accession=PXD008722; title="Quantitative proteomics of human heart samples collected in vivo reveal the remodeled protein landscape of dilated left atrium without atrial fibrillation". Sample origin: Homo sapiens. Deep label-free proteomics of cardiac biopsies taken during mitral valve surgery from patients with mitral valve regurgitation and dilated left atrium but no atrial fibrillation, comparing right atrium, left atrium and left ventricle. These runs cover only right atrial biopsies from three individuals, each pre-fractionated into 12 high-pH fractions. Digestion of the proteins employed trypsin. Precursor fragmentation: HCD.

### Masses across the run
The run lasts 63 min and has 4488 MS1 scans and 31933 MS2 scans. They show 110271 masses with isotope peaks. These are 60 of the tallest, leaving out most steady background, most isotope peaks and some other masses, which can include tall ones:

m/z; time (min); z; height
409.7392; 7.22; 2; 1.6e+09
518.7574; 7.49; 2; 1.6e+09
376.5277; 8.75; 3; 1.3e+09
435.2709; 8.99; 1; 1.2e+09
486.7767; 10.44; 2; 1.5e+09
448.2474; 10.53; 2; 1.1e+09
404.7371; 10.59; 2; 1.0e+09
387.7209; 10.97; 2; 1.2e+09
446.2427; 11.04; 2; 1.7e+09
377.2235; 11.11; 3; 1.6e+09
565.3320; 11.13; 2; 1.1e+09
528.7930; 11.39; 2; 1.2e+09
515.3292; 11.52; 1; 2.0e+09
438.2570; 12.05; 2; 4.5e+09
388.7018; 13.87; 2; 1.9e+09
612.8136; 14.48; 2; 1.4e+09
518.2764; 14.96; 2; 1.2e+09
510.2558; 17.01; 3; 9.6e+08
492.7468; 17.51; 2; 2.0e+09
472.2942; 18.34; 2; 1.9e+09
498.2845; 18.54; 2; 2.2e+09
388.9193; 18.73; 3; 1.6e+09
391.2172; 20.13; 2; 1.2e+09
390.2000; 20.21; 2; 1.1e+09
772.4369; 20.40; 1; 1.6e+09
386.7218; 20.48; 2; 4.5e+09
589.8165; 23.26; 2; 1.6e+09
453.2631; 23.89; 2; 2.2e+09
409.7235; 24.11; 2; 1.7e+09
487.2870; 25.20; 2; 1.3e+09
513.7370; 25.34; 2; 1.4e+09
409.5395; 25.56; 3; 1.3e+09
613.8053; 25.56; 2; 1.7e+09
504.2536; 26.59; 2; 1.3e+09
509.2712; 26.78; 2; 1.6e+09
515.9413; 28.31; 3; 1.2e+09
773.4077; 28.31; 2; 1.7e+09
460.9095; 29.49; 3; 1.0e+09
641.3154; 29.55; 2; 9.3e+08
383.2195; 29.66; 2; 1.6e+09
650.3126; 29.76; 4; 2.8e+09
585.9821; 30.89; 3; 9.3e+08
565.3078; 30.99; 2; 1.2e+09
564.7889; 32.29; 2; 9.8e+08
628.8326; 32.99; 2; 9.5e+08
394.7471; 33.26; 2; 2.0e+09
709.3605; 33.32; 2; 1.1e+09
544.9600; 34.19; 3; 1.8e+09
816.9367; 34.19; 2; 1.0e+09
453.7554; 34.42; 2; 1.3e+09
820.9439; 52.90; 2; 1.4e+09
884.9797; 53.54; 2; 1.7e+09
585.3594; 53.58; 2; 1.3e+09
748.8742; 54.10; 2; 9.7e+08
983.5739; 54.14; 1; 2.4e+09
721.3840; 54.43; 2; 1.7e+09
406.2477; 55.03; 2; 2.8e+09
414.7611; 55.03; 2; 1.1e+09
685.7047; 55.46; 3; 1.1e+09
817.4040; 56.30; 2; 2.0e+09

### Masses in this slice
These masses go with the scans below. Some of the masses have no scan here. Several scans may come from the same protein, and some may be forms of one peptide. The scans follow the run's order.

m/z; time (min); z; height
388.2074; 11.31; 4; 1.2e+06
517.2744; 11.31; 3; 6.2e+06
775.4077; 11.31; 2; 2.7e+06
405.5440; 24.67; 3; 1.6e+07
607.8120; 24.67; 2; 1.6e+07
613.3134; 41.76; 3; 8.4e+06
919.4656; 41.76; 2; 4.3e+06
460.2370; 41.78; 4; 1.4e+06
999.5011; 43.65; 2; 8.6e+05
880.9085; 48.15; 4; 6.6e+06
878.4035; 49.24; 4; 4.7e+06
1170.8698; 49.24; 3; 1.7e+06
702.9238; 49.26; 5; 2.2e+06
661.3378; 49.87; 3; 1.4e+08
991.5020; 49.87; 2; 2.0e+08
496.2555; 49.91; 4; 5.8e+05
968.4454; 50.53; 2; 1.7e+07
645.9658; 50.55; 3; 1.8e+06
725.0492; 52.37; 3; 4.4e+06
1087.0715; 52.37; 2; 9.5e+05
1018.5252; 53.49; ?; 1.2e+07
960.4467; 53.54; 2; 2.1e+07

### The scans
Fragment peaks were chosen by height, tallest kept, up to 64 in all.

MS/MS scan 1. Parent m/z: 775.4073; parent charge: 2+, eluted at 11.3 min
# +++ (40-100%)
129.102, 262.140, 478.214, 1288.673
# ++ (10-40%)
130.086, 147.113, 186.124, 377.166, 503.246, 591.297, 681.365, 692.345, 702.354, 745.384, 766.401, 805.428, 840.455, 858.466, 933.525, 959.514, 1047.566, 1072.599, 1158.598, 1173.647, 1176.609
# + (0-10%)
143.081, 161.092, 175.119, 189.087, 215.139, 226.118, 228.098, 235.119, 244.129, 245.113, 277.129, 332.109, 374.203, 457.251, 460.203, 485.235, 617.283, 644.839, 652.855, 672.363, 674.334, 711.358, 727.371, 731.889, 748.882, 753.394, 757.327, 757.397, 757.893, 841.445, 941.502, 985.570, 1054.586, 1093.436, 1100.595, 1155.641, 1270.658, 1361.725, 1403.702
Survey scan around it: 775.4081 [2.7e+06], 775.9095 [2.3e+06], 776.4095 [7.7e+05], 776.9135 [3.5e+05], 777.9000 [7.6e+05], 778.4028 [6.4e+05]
Peptide call: STGKENKITITN(deam)DK
Chance of being right: 99%
Matched peaks:
- y1+, 147.11
- y2+, 262.14
- y3+, 377.17
- y4+, 478.21
- y5+, 591.30
- y6+, 692.35
- y7+, 805.43
- y8+, 933.53
- y9+, 1047.57
- y10+, 1176.61
- y11++, 652.86
- y12+, 1361.73
- y12++, 681.37
- y13++, 731.89
- b2+, 189.09
- b4+, 374.20
- b5+, 503.25
- b6+, 617.28
- b7+, 745.38
- b8+, 858.47
- b9+, 959.51
- b10+, 1072.60
- b11+, 1173.65
- b12+, 1288.67
- b12++, 644.84
- b13+, 1403.70
- b13++, 702.35
- y1-H2O+, 129.10
- y1-NH3+, 130.09
- y2-H2O+, 244.13
- y2-NH3+, 245.11
- y4-H2O+, 460.20
- y6-H2O+, 674.33
- y10-H2O+, 1158.60
- y12-H2O++, 672.36
- b3-H2O+, 228.10
- b5-H2O+, 485.24
- b7-H2O+, 727.37
- b8-H2O+, 840.46
- b8-NH3+, 841.45
- b9-H2O+, 941.50
- b10-H2O+, 1054.59
- b11-H2O+, 1155.64
- b12-H2O+, 1270.66
- a2+, 161.09
- p-H2O++, 766.40
- int GK, 186.12
- int IT, 215.14
- int TN(deam)D, 332.11

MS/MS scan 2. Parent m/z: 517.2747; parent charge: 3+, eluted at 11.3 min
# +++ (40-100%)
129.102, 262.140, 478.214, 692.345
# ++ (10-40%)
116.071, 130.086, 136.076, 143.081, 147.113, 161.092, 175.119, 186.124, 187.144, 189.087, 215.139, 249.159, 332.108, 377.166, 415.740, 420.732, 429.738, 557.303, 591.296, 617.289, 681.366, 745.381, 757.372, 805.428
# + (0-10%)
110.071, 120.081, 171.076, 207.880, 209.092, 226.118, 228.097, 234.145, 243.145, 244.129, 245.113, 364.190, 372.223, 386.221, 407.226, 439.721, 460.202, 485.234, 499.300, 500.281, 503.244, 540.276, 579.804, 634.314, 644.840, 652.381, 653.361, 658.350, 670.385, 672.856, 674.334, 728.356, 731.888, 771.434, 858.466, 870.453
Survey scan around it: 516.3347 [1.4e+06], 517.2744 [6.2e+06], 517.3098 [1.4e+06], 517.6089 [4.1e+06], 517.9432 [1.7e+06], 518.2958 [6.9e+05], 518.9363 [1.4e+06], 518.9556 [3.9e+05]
Same neutral mass as scan 1, in a different charge state and at about the same time. Shared peaks include that scan's y2+, y3+, y4+, y5+, y6+, y7+, y12++ and y13++.
Peptide call: STGKENKITITN(deam)DK
Chance of being right: 99%
Matched peaks:
- y1+, 147.11
- y2+, 262.14
- y3+, 377.17
- y4+, 478.21
- y5+, 591.30
- y6+, 692.35
- y7+, 805.43
- y12++, 681.37
- y13++, 731.89
- b2+, 189.09
- b5+, 503.24
- b6+, 617.29
- b7+, 745.38
- b8+, 858.47
- b8++, 429.74
- b12++, 644.84
- y1-H2O+, 129.10
- y1-NH3+, 130.09
- y2-H2O+, 244.13
- y2-NH3+, 245.11
- y4-H2O+, 460.20
- y6-H2O+, 674.33
- y10-H2O++, 579.80
- y12-NH3++, 672.86
- b2-H2O+, 171.08
- b3-H2O+, 228.10
- b5-H2O+, 485.23
- b7-NH3+, 728.36
- b7-H2O++, 364.19
- b8-H2O++, 420.73
- a2+, 161.09
- int GK, 186.12
- int IT-CO, 187.14
- int IT, 215.14
- int NK, 243.15
- int TN(deam)D, 332.11
- int KENK, 500.28

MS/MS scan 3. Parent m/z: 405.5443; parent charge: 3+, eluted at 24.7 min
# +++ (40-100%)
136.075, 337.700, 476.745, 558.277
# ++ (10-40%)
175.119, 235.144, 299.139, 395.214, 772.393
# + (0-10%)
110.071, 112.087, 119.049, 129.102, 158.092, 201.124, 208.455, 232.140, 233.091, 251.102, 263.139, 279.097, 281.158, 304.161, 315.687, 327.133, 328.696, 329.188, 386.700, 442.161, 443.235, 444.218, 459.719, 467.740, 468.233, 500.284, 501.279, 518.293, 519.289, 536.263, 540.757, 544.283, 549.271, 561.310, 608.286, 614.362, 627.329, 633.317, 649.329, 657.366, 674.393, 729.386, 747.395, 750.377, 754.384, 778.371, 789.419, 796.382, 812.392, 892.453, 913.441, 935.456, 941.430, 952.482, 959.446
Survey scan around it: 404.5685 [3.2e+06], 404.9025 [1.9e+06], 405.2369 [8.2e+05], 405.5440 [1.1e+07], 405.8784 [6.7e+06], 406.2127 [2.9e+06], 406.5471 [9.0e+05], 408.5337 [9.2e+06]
Peptide call: VYYDLTRER
Chance of being right: 99%
Matched peaks:
- y1+, 175.12
- y2+, 304.16
- y4+, 561.31
- y4++, 281.16
- y5+, 674.39
- y5++, 337.70
- y6+, 789.42
- y6++, 395.21
- y7+, 952.48
- y7++, 476.75
- y8++, 558.28
- b2+, 263.14
- y1-NH3+, 158.09
- y3-NH3+, 443.24
- y4-NH3+, 544.28
- y5-NH3+, 657.37
- y5-H2O++, 328.70
- y5-NH3++, 329.19
- y6-NH3+, 772.39
- y6-NH3++, 386.70
- y7-NH3+, 935.46
- y7-H2O++, 467.74
- y7-NH3++, 468.23
- y8-H2O++, 549.27
- a2+, 235.14
- int YD-CO, 251.10
- int YD, 279.10
- int YY-CO, 299.14
- int YY, 327.13
- int YYD, 442.16
- int LTRE, 500.28
- imm R-NH3, 112.09
- imm Y, 136.08

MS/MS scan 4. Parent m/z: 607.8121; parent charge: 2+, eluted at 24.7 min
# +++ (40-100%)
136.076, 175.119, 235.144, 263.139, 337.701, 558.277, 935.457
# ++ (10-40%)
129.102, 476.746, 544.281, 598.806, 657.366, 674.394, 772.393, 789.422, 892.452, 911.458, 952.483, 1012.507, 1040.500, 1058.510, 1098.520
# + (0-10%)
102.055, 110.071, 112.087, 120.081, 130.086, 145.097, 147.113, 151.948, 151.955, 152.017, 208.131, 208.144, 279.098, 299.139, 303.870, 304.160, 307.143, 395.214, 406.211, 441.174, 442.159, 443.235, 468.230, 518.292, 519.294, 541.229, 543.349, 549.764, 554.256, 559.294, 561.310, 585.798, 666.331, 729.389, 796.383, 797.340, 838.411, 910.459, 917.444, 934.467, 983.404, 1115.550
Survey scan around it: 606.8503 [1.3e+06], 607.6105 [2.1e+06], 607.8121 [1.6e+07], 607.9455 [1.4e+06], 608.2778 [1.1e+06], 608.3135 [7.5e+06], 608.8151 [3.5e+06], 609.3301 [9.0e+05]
Same neutral mass as scan 3, at another charge and at about the same time. The peaks in common include scan 3's y4+, y5+, y5++, y6+, y6++, y7+, y7++ and y8++.
Peptide call: VYYDLTRER
Chance of being right: 99%
Matched peaks:
- y1+, 175.12
- y2+, 304.16
- y4+, 561.31
- y5+, 674.39
- y5++, 337.70
- y6+, 789.42
- y6++, 395.21
- y7+, 952.48
- y7++, 476.75
- y8+, 1115.55
- y8++, 558.28
- b2+, 263.14
- b4+, 541.23
- b7+, 911.46
- b8+, 1040.50
- y3-NH3+, 443.24
- y4-NH3+, 544.28
- y5-NH3+, 657.37
- y6-NH3+, 772.39
- y7-H2O+, 934.47
- y7-NH3+, 935.46
- y7-NH3++, 468.23
- y8-NH3+, 1098.52
- y8-NH3++, 549.76
- a2+, 235.14
- a8+, 1012.51
- p-H2O++, 598.81
- int YD, 279.10
- int YYD, 442.16
- imm E, 102.06
- imm R-NH3, 112.09
- imm Y, 136.08
Likely also present: SSEHINEGETAM(ox)LVC(cam)K/3 at m/z 607.61, with y1+ 147.11, y2+ 307.14, y3+ 406.21, b4+ 441.17, y4+ 519.29, b5+ 554.26, y5+ 666.33, b7+ 797.34, y7+ 838.41, b9+ 983.40

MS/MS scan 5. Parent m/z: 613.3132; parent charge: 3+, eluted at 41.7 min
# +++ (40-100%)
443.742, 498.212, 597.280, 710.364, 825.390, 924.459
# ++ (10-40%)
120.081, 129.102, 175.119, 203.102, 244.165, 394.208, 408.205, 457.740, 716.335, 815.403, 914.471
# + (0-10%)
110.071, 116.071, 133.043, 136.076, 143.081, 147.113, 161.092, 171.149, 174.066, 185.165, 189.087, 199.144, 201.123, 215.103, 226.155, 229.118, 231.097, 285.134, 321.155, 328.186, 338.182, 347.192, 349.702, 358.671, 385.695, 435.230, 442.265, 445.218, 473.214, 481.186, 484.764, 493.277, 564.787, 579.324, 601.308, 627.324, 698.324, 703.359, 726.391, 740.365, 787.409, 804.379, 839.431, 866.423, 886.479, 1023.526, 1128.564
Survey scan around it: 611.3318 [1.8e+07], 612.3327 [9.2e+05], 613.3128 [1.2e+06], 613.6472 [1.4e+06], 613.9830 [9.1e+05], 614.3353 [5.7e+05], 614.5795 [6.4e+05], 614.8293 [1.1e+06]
Peptide call: STFHKDVVVDLVC(cam)YR
Chance of being right: 99%
Matched peaks:
- y1+, 175.12
- y2+, 338.18
- y3+, 498.21
- y4+, 597.28
- y5+, 710.36
- y6+, 825.39
- y7+, 924.46
- y8+, 1023.53
- b2+, 189.09
- b4+, 473.21
- b5+, 601.31
- b6+, 716.34
- b6++, 358.67
- b7+, 815.40
- b7++, 408.21
- b8+, 914.47
- b8++, 457.74
- b10+, 1128.56
- b10++, 564.79
- y2-NH3+, 321.16
- y3-NH3+, 481.19
- b6-H2O+, 698.32
- a2+, 161.09
- a4+, 445.22
- a7+, 787.41
- a8+, 886.48
- int VV-CO, 171.15
- int VV, 199.14
- int DL-CO, 201.12
- int DV, 215.10
- int DL, 229.12
- int FH, 285.13
- int VDL, 328.19
- int KDVV, 442.27
- imm H, 110.07
- imm F, 120.08
- imm C(cam), 133.04
- imm Y, 136.08

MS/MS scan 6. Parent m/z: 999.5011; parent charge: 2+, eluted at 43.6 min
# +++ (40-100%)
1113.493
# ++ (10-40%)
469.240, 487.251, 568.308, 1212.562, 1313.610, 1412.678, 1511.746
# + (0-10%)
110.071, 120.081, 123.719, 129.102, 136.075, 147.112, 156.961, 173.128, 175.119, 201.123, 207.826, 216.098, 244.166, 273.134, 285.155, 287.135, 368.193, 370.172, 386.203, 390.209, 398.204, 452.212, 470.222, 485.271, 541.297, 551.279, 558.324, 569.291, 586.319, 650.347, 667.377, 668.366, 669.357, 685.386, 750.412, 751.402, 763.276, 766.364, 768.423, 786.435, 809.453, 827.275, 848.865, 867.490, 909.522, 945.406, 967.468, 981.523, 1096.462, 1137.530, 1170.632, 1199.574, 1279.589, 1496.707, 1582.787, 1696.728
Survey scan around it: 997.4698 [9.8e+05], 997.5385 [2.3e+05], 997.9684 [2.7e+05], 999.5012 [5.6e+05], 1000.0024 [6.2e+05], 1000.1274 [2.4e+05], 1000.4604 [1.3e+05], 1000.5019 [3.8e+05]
Peptide call: TVTNAVVTVP(ox)AYFNDSQR
Chance of being right: 30%
Matched peaks:
- y1+, 175.12
- y3+, 390.21
- y9+, 1113.49
- y10+, 1212.56
- y11+, 1313.61
- y12+, 1412.68
- y13+, 1511.75
- y14+, 1582.79
- b2+, 201.12
- b5+, 487.25
- b6+, 586.32
- b7+, 685.39
- b8+, 786.44
- y9-NH3+, 1096.46
- b4-H2O+, 398.20
- b5-H2O+, 469.24
- b5-NH3+, 470.22
- b6-H2O+, 568.31
- b6-NH3+, 569.29
- b7-H2O+, 667.38
- b7-NH3+, 668.37
- b8-H2O+, 768.42
- b9-H2O+, 867.49
- b10-NH3+, 981.52
- a2+, 173.13
- a6+, 558.32
- int TN, 216.10
- int NAV, 285.16
- int TNA, 287.14
- int VTNA, 386.20
- imm F, 120.08
- imm Y, 136.08

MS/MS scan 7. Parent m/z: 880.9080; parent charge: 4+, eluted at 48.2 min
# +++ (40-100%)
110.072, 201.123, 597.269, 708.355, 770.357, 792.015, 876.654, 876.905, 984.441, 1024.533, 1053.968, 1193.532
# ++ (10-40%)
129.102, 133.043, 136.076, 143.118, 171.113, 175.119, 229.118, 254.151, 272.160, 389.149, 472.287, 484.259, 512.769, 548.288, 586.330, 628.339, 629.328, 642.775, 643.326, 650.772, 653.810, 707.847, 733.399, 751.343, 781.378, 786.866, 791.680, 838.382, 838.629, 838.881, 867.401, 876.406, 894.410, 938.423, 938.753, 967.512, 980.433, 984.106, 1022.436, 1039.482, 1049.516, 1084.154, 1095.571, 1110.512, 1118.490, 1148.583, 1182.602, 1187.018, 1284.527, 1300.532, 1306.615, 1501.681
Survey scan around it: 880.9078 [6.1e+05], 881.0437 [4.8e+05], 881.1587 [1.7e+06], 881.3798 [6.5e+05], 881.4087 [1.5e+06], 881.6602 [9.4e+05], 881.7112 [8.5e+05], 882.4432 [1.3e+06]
Peptide call: none found

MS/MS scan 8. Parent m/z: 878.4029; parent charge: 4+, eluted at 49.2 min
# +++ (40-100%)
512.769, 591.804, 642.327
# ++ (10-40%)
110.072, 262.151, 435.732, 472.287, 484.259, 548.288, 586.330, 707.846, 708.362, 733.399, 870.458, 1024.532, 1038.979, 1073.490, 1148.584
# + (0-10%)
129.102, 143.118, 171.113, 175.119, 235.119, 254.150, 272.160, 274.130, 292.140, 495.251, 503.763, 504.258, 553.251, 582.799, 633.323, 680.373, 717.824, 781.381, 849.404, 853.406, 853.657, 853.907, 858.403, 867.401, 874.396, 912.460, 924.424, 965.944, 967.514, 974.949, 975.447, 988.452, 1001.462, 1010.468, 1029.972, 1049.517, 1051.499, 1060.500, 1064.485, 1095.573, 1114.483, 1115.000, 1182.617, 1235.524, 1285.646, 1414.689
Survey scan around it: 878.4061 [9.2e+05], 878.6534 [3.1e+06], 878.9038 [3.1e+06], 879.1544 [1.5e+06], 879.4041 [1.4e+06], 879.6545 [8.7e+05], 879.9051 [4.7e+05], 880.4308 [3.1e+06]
Peptide call: GLTEGLHGFHVHEFGDNTAGC(triox)TSAGPHFNPLSR
Chance of being right: 90%
Matched peaks:
- y1+, 175.12
- y2+, 262.15
- y4+, 472.29
- y5+, 586.33
- y6+, 733.40
- y7+, 870.46
- y7++, 435.73
- y8+, 967.51
- y8++, 484.26
- y9+, 1024.53
- y9++, 512.77
- y10+, 1095.57
- y10++, 548.29
- y11++, 591.80
- y12++, 642.33
- y13++, 717.82
- b2+, 171.11
- b3+, 272.16
- b7+, 708.36
- b9+, 912.46
- b10+, 1049.52
- b11+, 1148.58
- b12+, 1285.65
- b13+, 1414.69
- b13++, 707.85
- b14++, 781.38
- b16++, 867.40
- b17++, 924.42
- b18++, 974.95
- b19++, 1010.47
- b20++, 1038.98
- b21++, 1114.48
- y9-H2O++, 503.76
- y9-NH3++, 504.26
- y11-H2O++, 582.80
- y12-H2O++, 633.32
- b3-H2O+, 254.15
- b16-H2O++, 858.40
- b18-H2O++, 965.94
- b19-H2O++, 1001.46
- b20-H2O++, 1029.97
- b24-NH3++, 1235.52
- a2+, 143.12
- a7+, 680.37
- int PH, 235.12
- int GPH, 292.14
- imm H, 110.07
- b18++ M+1, 975.45

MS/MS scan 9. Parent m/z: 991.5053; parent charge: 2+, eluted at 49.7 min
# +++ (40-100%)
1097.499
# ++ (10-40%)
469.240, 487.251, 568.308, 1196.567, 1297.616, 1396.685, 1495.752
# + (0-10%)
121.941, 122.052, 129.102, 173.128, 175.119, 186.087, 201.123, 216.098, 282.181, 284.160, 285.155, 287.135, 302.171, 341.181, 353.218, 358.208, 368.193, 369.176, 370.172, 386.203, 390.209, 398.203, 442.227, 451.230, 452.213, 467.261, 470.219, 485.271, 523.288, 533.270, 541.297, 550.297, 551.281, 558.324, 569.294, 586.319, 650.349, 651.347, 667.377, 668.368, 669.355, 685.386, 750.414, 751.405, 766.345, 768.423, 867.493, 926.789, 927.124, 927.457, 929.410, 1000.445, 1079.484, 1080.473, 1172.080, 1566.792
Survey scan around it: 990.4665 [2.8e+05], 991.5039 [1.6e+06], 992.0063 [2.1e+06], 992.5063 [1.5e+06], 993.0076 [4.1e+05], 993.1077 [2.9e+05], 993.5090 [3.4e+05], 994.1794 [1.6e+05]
Peptide call: TVTNAVVTVPAYFNDSQR
Chance of being right: 99%
Matched peaks:
- y1+, 175.12
- y3+, 390.21
- y6+, 766.35
- y7+, 929.41
- y8+, 1000.45
- y9+, 1097.50
- y10+, 1196.57
- y11+, 1297.62
- y12+, 1396.69
- y13+, 1495.75
- y14+, 1566.79
- b2+, 201.12
- b3+, 302.17
- b5+, 487.25
- b6+, 586.32
- b7+, 685.39
- y9-H2O+, 1079.48
- y9-NH3+, 1080.47
- b3-H2O+, 284.16
- b4-H2O+, 398.20
- b5-H2O+, 469.24
- b6-H2O+, 568.31
- b6-NH3+, 569.29
- b7-H2O+, 667.38
- b8-H2O+, 768.42
- b9-H2O+, 867.49
- a2+, 173.13
- a6+, 558.32
- int NA, 186.09
- int TN, 216.10
- int NAV, 285.16
- int TNA, 287.14
- int VTNA, 386.20

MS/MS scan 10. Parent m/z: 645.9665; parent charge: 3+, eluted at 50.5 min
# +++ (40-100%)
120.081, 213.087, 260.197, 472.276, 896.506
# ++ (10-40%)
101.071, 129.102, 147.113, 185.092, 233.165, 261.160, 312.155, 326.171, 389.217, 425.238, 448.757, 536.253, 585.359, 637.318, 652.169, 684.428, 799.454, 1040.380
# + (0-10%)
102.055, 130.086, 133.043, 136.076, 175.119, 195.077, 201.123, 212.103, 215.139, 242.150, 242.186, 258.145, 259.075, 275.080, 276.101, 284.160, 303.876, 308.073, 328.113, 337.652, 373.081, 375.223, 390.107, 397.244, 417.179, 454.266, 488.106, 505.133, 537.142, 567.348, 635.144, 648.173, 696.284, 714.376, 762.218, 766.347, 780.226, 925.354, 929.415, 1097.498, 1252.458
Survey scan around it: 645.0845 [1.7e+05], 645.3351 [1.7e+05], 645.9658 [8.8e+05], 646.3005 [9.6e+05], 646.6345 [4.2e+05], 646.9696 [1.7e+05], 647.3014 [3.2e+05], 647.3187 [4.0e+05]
Peptide call: FLQM(ox)C(cam)NDDPDVLPDLK
Chance of being right: 99%
Matched peaks:
- y1+, 147.11
- y2+, 260.20
- y3+, 375.22
- y4+, 472.28
- y5+, 585.36
- y6+, 684.43
- y7+, 799.45
- y8+, 896.51
- y8++, 448.76
- b2+, 261.16
- b3+, 389.22
- b4+, 536.25
- b5+, 696.28
- b7+, 925.35
- b8+, 1040.38
- b10+, 1252.46
- y1-H2O+, 129.10
- y1-NH3+, 130.09
- y2-H2O+, 242.19
- y4-H2O+, 454.27
- y5-H2O+, 567.35
- a2+, 233.17
- int DP-CO, 185.09
- int DP, 213.09
- int LQ, 242.15
- int C(cam)N, 275.08
- int QM(ox), 276.10
- int M(ox)C(cam), 308.07
- int PDV, 312.16
- int LPD, 326.17
- int DDP, 328.11
- int C(cam)ND, 390.11
- int PDVL, 425.24
- int C(cam)NDD, 505.13
- int M(ox)C(cam)ND, 537.14
- int PDVLPD, 637.32
- imm Q, 101.07
- imm F, 120.08
- imm C(cam), 133.04

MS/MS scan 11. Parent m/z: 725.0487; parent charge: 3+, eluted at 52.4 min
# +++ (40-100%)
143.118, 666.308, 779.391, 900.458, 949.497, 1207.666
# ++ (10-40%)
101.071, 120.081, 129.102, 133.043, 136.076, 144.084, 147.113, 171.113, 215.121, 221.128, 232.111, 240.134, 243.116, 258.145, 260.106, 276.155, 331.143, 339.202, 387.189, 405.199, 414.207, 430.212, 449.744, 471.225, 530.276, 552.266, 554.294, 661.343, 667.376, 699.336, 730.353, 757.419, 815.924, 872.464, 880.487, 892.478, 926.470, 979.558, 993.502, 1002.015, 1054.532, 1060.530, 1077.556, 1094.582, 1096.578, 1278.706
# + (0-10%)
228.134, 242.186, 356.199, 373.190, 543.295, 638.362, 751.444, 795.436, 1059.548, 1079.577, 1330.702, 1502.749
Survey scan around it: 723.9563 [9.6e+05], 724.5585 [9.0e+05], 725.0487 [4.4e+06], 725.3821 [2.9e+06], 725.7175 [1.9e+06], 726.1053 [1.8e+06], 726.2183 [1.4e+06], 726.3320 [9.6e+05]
Peptide call: AVC(cam)VLKGDGPVQGIINFEQ(deam)K
Chance of being right: 99%
Matched peaks:
- y1+, 147.11
- y2+, 276.16
- y3+, 405.20
- y4+, 552.27
- y5+, 666.31
- y6+, 779.39
- y7+, 892.48
- y8+, 949.50
- y9+, 1077.56
- y12+, 1330.70
- y14+, 1502.75
- y15++, 815.92
- y16++, 872.46
- y18++, 1002.02
- b2+, 171.11
- b3+, 331.14
- b4+, 430.21
- b5+, 543.30
- b9+, 900.46
- b11+, 1096.58
- y1-H2O+, 129.10
- y2-H2O+, 258.15
- y3-H2O+, 387.19
- y9-H2O+, 1059.55
- y9-NH3+, 1060.53
- y9-H2O++, 530.28
- y18-NH3++, 993.50
- b7-NH3++, 356.20
- a2+, 143.12
- int VQ, 228.13
- int VC(cam)-CO, 232.11
- int LK, 242.19
- int VC(cam), 260.11
- int C(cam)VL, 373.19
- imm Q, 101.07
- imm F, 120.08
- imm C(cam), 133.04

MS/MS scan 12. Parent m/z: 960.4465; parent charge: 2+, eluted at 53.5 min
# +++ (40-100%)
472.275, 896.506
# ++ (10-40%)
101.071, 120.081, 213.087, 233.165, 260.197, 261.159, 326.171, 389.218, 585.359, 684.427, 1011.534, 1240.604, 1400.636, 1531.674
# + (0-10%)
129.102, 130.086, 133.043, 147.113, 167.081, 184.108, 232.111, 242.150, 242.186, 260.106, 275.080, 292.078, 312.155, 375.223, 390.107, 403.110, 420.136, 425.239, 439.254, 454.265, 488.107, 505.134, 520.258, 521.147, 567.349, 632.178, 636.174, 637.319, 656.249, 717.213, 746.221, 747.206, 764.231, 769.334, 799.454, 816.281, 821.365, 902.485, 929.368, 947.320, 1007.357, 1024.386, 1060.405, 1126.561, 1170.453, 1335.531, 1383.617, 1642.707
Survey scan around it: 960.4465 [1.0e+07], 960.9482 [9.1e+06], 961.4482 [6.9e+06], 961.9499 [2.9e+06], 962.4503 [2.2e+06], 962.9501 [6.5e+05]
Against scan 10, the neutral mass is about 16.00 Da lighter. Shared peaks include that scan's y1+, y2+, y3+, y4+, y5+, y6+, y7+ and y8+. Moved by the same mass: scan 10's b4+ to 520.26, b8+ to 1024.39.
Peptide call: FLQMC(cam)NDDPDVLPDLK
Chance of being right: 99%
Matched peaks:
- y1+, 147.11
- y2+, 260.20
- y3+, 375.22
- y4+, 472.28
- y5+, 585.36
- y6+, 684.43
- y7+, 799.45
- y8+, 896.51
- y9+, 1011.53
- y10+, 1126.56
- y11+, 1240.60
- y12+, 1400.64
- y13+, 1531.67
- b2+, 261.16
- b3+, 389.22
- b4+, 520.26
- b8+, 1024.39
- b11+, 1335.53
- y1-H2O+, 129.10
- y1-NH3+, 130.09
- y2-H2O+, 242.19
- y4-H2O+, 454.27
- y5-H2O+, 567.35
- y12-NH3+, 1383.62
- y14-H2O++, 821.37
- b8-NH3+, 1007.36
- a2+, 233.17
- int DP, 213.09
- int QM-CO, 232.11
- int LQ, 242.15
- int QM, 260.11
- int C(cam)N, 275.08
- int MC(cam), 292.08
- int PDV, 312.16
- int LPD, 326.17
- int C(cam)ND, 390.11
- int QMC(cam), 420.14
- int PDVL, 425.24
- int LPDL, 439.25
- int C(cam)NDD, 505.13
- int MC(cam)ND, 521.15
- int PDVLPD, 637.32
- imm Q, 101.07
- imm F, 120.08
- imm C(cam), 133.04

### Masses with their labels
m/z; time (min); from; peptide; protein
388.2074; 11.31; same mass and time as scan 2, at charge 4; STGKENKITITN(deam)DK; HSPA8 (or a close relative)
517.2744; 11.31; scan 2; STGKENKITITN(deam)DK; HSPA8 (or a close relative)
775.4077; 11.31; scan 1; STGKENKITITN(deam)DK; HSPA8 (or a close relative)
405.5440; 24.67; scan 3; VYYDLTRER; OGDH
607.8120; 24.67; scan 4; VYYDLTRER; OGDH
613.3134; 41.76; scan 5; STFHKDVVVDLVC(cam)YR; OGDH
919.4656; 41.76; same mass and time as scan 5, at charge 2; STFHKDVVVDLVC(cam)YR; OGDH
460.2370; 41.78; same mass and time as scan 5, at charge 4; STFHKDVVVDLVC(cam)YR; OGDH
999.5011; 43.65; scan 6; TVTNAVVTVP(ox)AYFNDSQR (only a guess); HSPA8, if the peptide is right
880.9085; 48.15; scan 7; unknown; -
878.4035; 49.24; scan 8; GLTEGLHGFHVHEFGDNTAGC(triox)TSAGPHFNPLSR; SOD1
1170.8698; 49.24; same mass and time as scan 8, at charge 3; GLTEGLHGFHVHEFGDNTAGC(triox)TSAGPHFNPLSR; SOD1
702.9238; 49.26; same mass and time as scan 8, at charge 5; GLTEGLHGFHVHEFGDNTAGC(triox)TSAGPHFNPLSR; SOD1
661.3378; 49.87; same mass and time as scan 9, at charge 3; TVTNAVVTVPAYFNDSQR; HSPA8
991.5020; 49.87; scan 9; TVTNAVVTVPAYFNDSQR; HSPA8
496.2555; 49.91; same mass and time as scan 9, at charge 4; TVTNAVVTVPAYFNDSQR; HSPA8
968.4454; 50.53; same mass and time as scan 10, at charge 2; FLQM(ox)C(cam)NDDPDVLPDLK; OGDH
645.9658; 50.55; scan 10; FLQM(ox)C(cam)NDDPDVLPDLK; OGDH
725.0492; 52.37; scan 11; AVC(cam)VLKGDGPVQGIINFEQ(deam)K; SOD1
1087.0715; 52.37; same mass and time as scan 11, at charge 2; AVC(cam)VLKGDGPVQGIINFEQ(deam)K; SOD1
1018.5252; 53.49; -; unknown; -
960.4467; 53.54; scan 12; FLQMC(cam)NDDPDVLPDLK; OGDH

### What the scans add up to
- Scans 1, 2 and 9: 2 peptides of Heat shock cognate 71 kDa protein (HSPA8, P11142). These scans cover residues 138-155 and 494-507 of its 646 residues. 1 of the peptides could also come from a close relative. Scan 6 may belong here too.
- Scans 3, 4, 5, 10 and 12: 3 peptides of 2-oxoglutarate dehydrogenase complex component E1 (OGDH, Q02218). These scans cover residues 495-509, 798-813 and 908-916 of its 1023 residues.
- Scans 8 and 11: 2 peptides of Superoxide dismutase [Cu-Zn] (SOD1, P00441). These scans cover residues 5-24 and 38-70 of its 154 residues.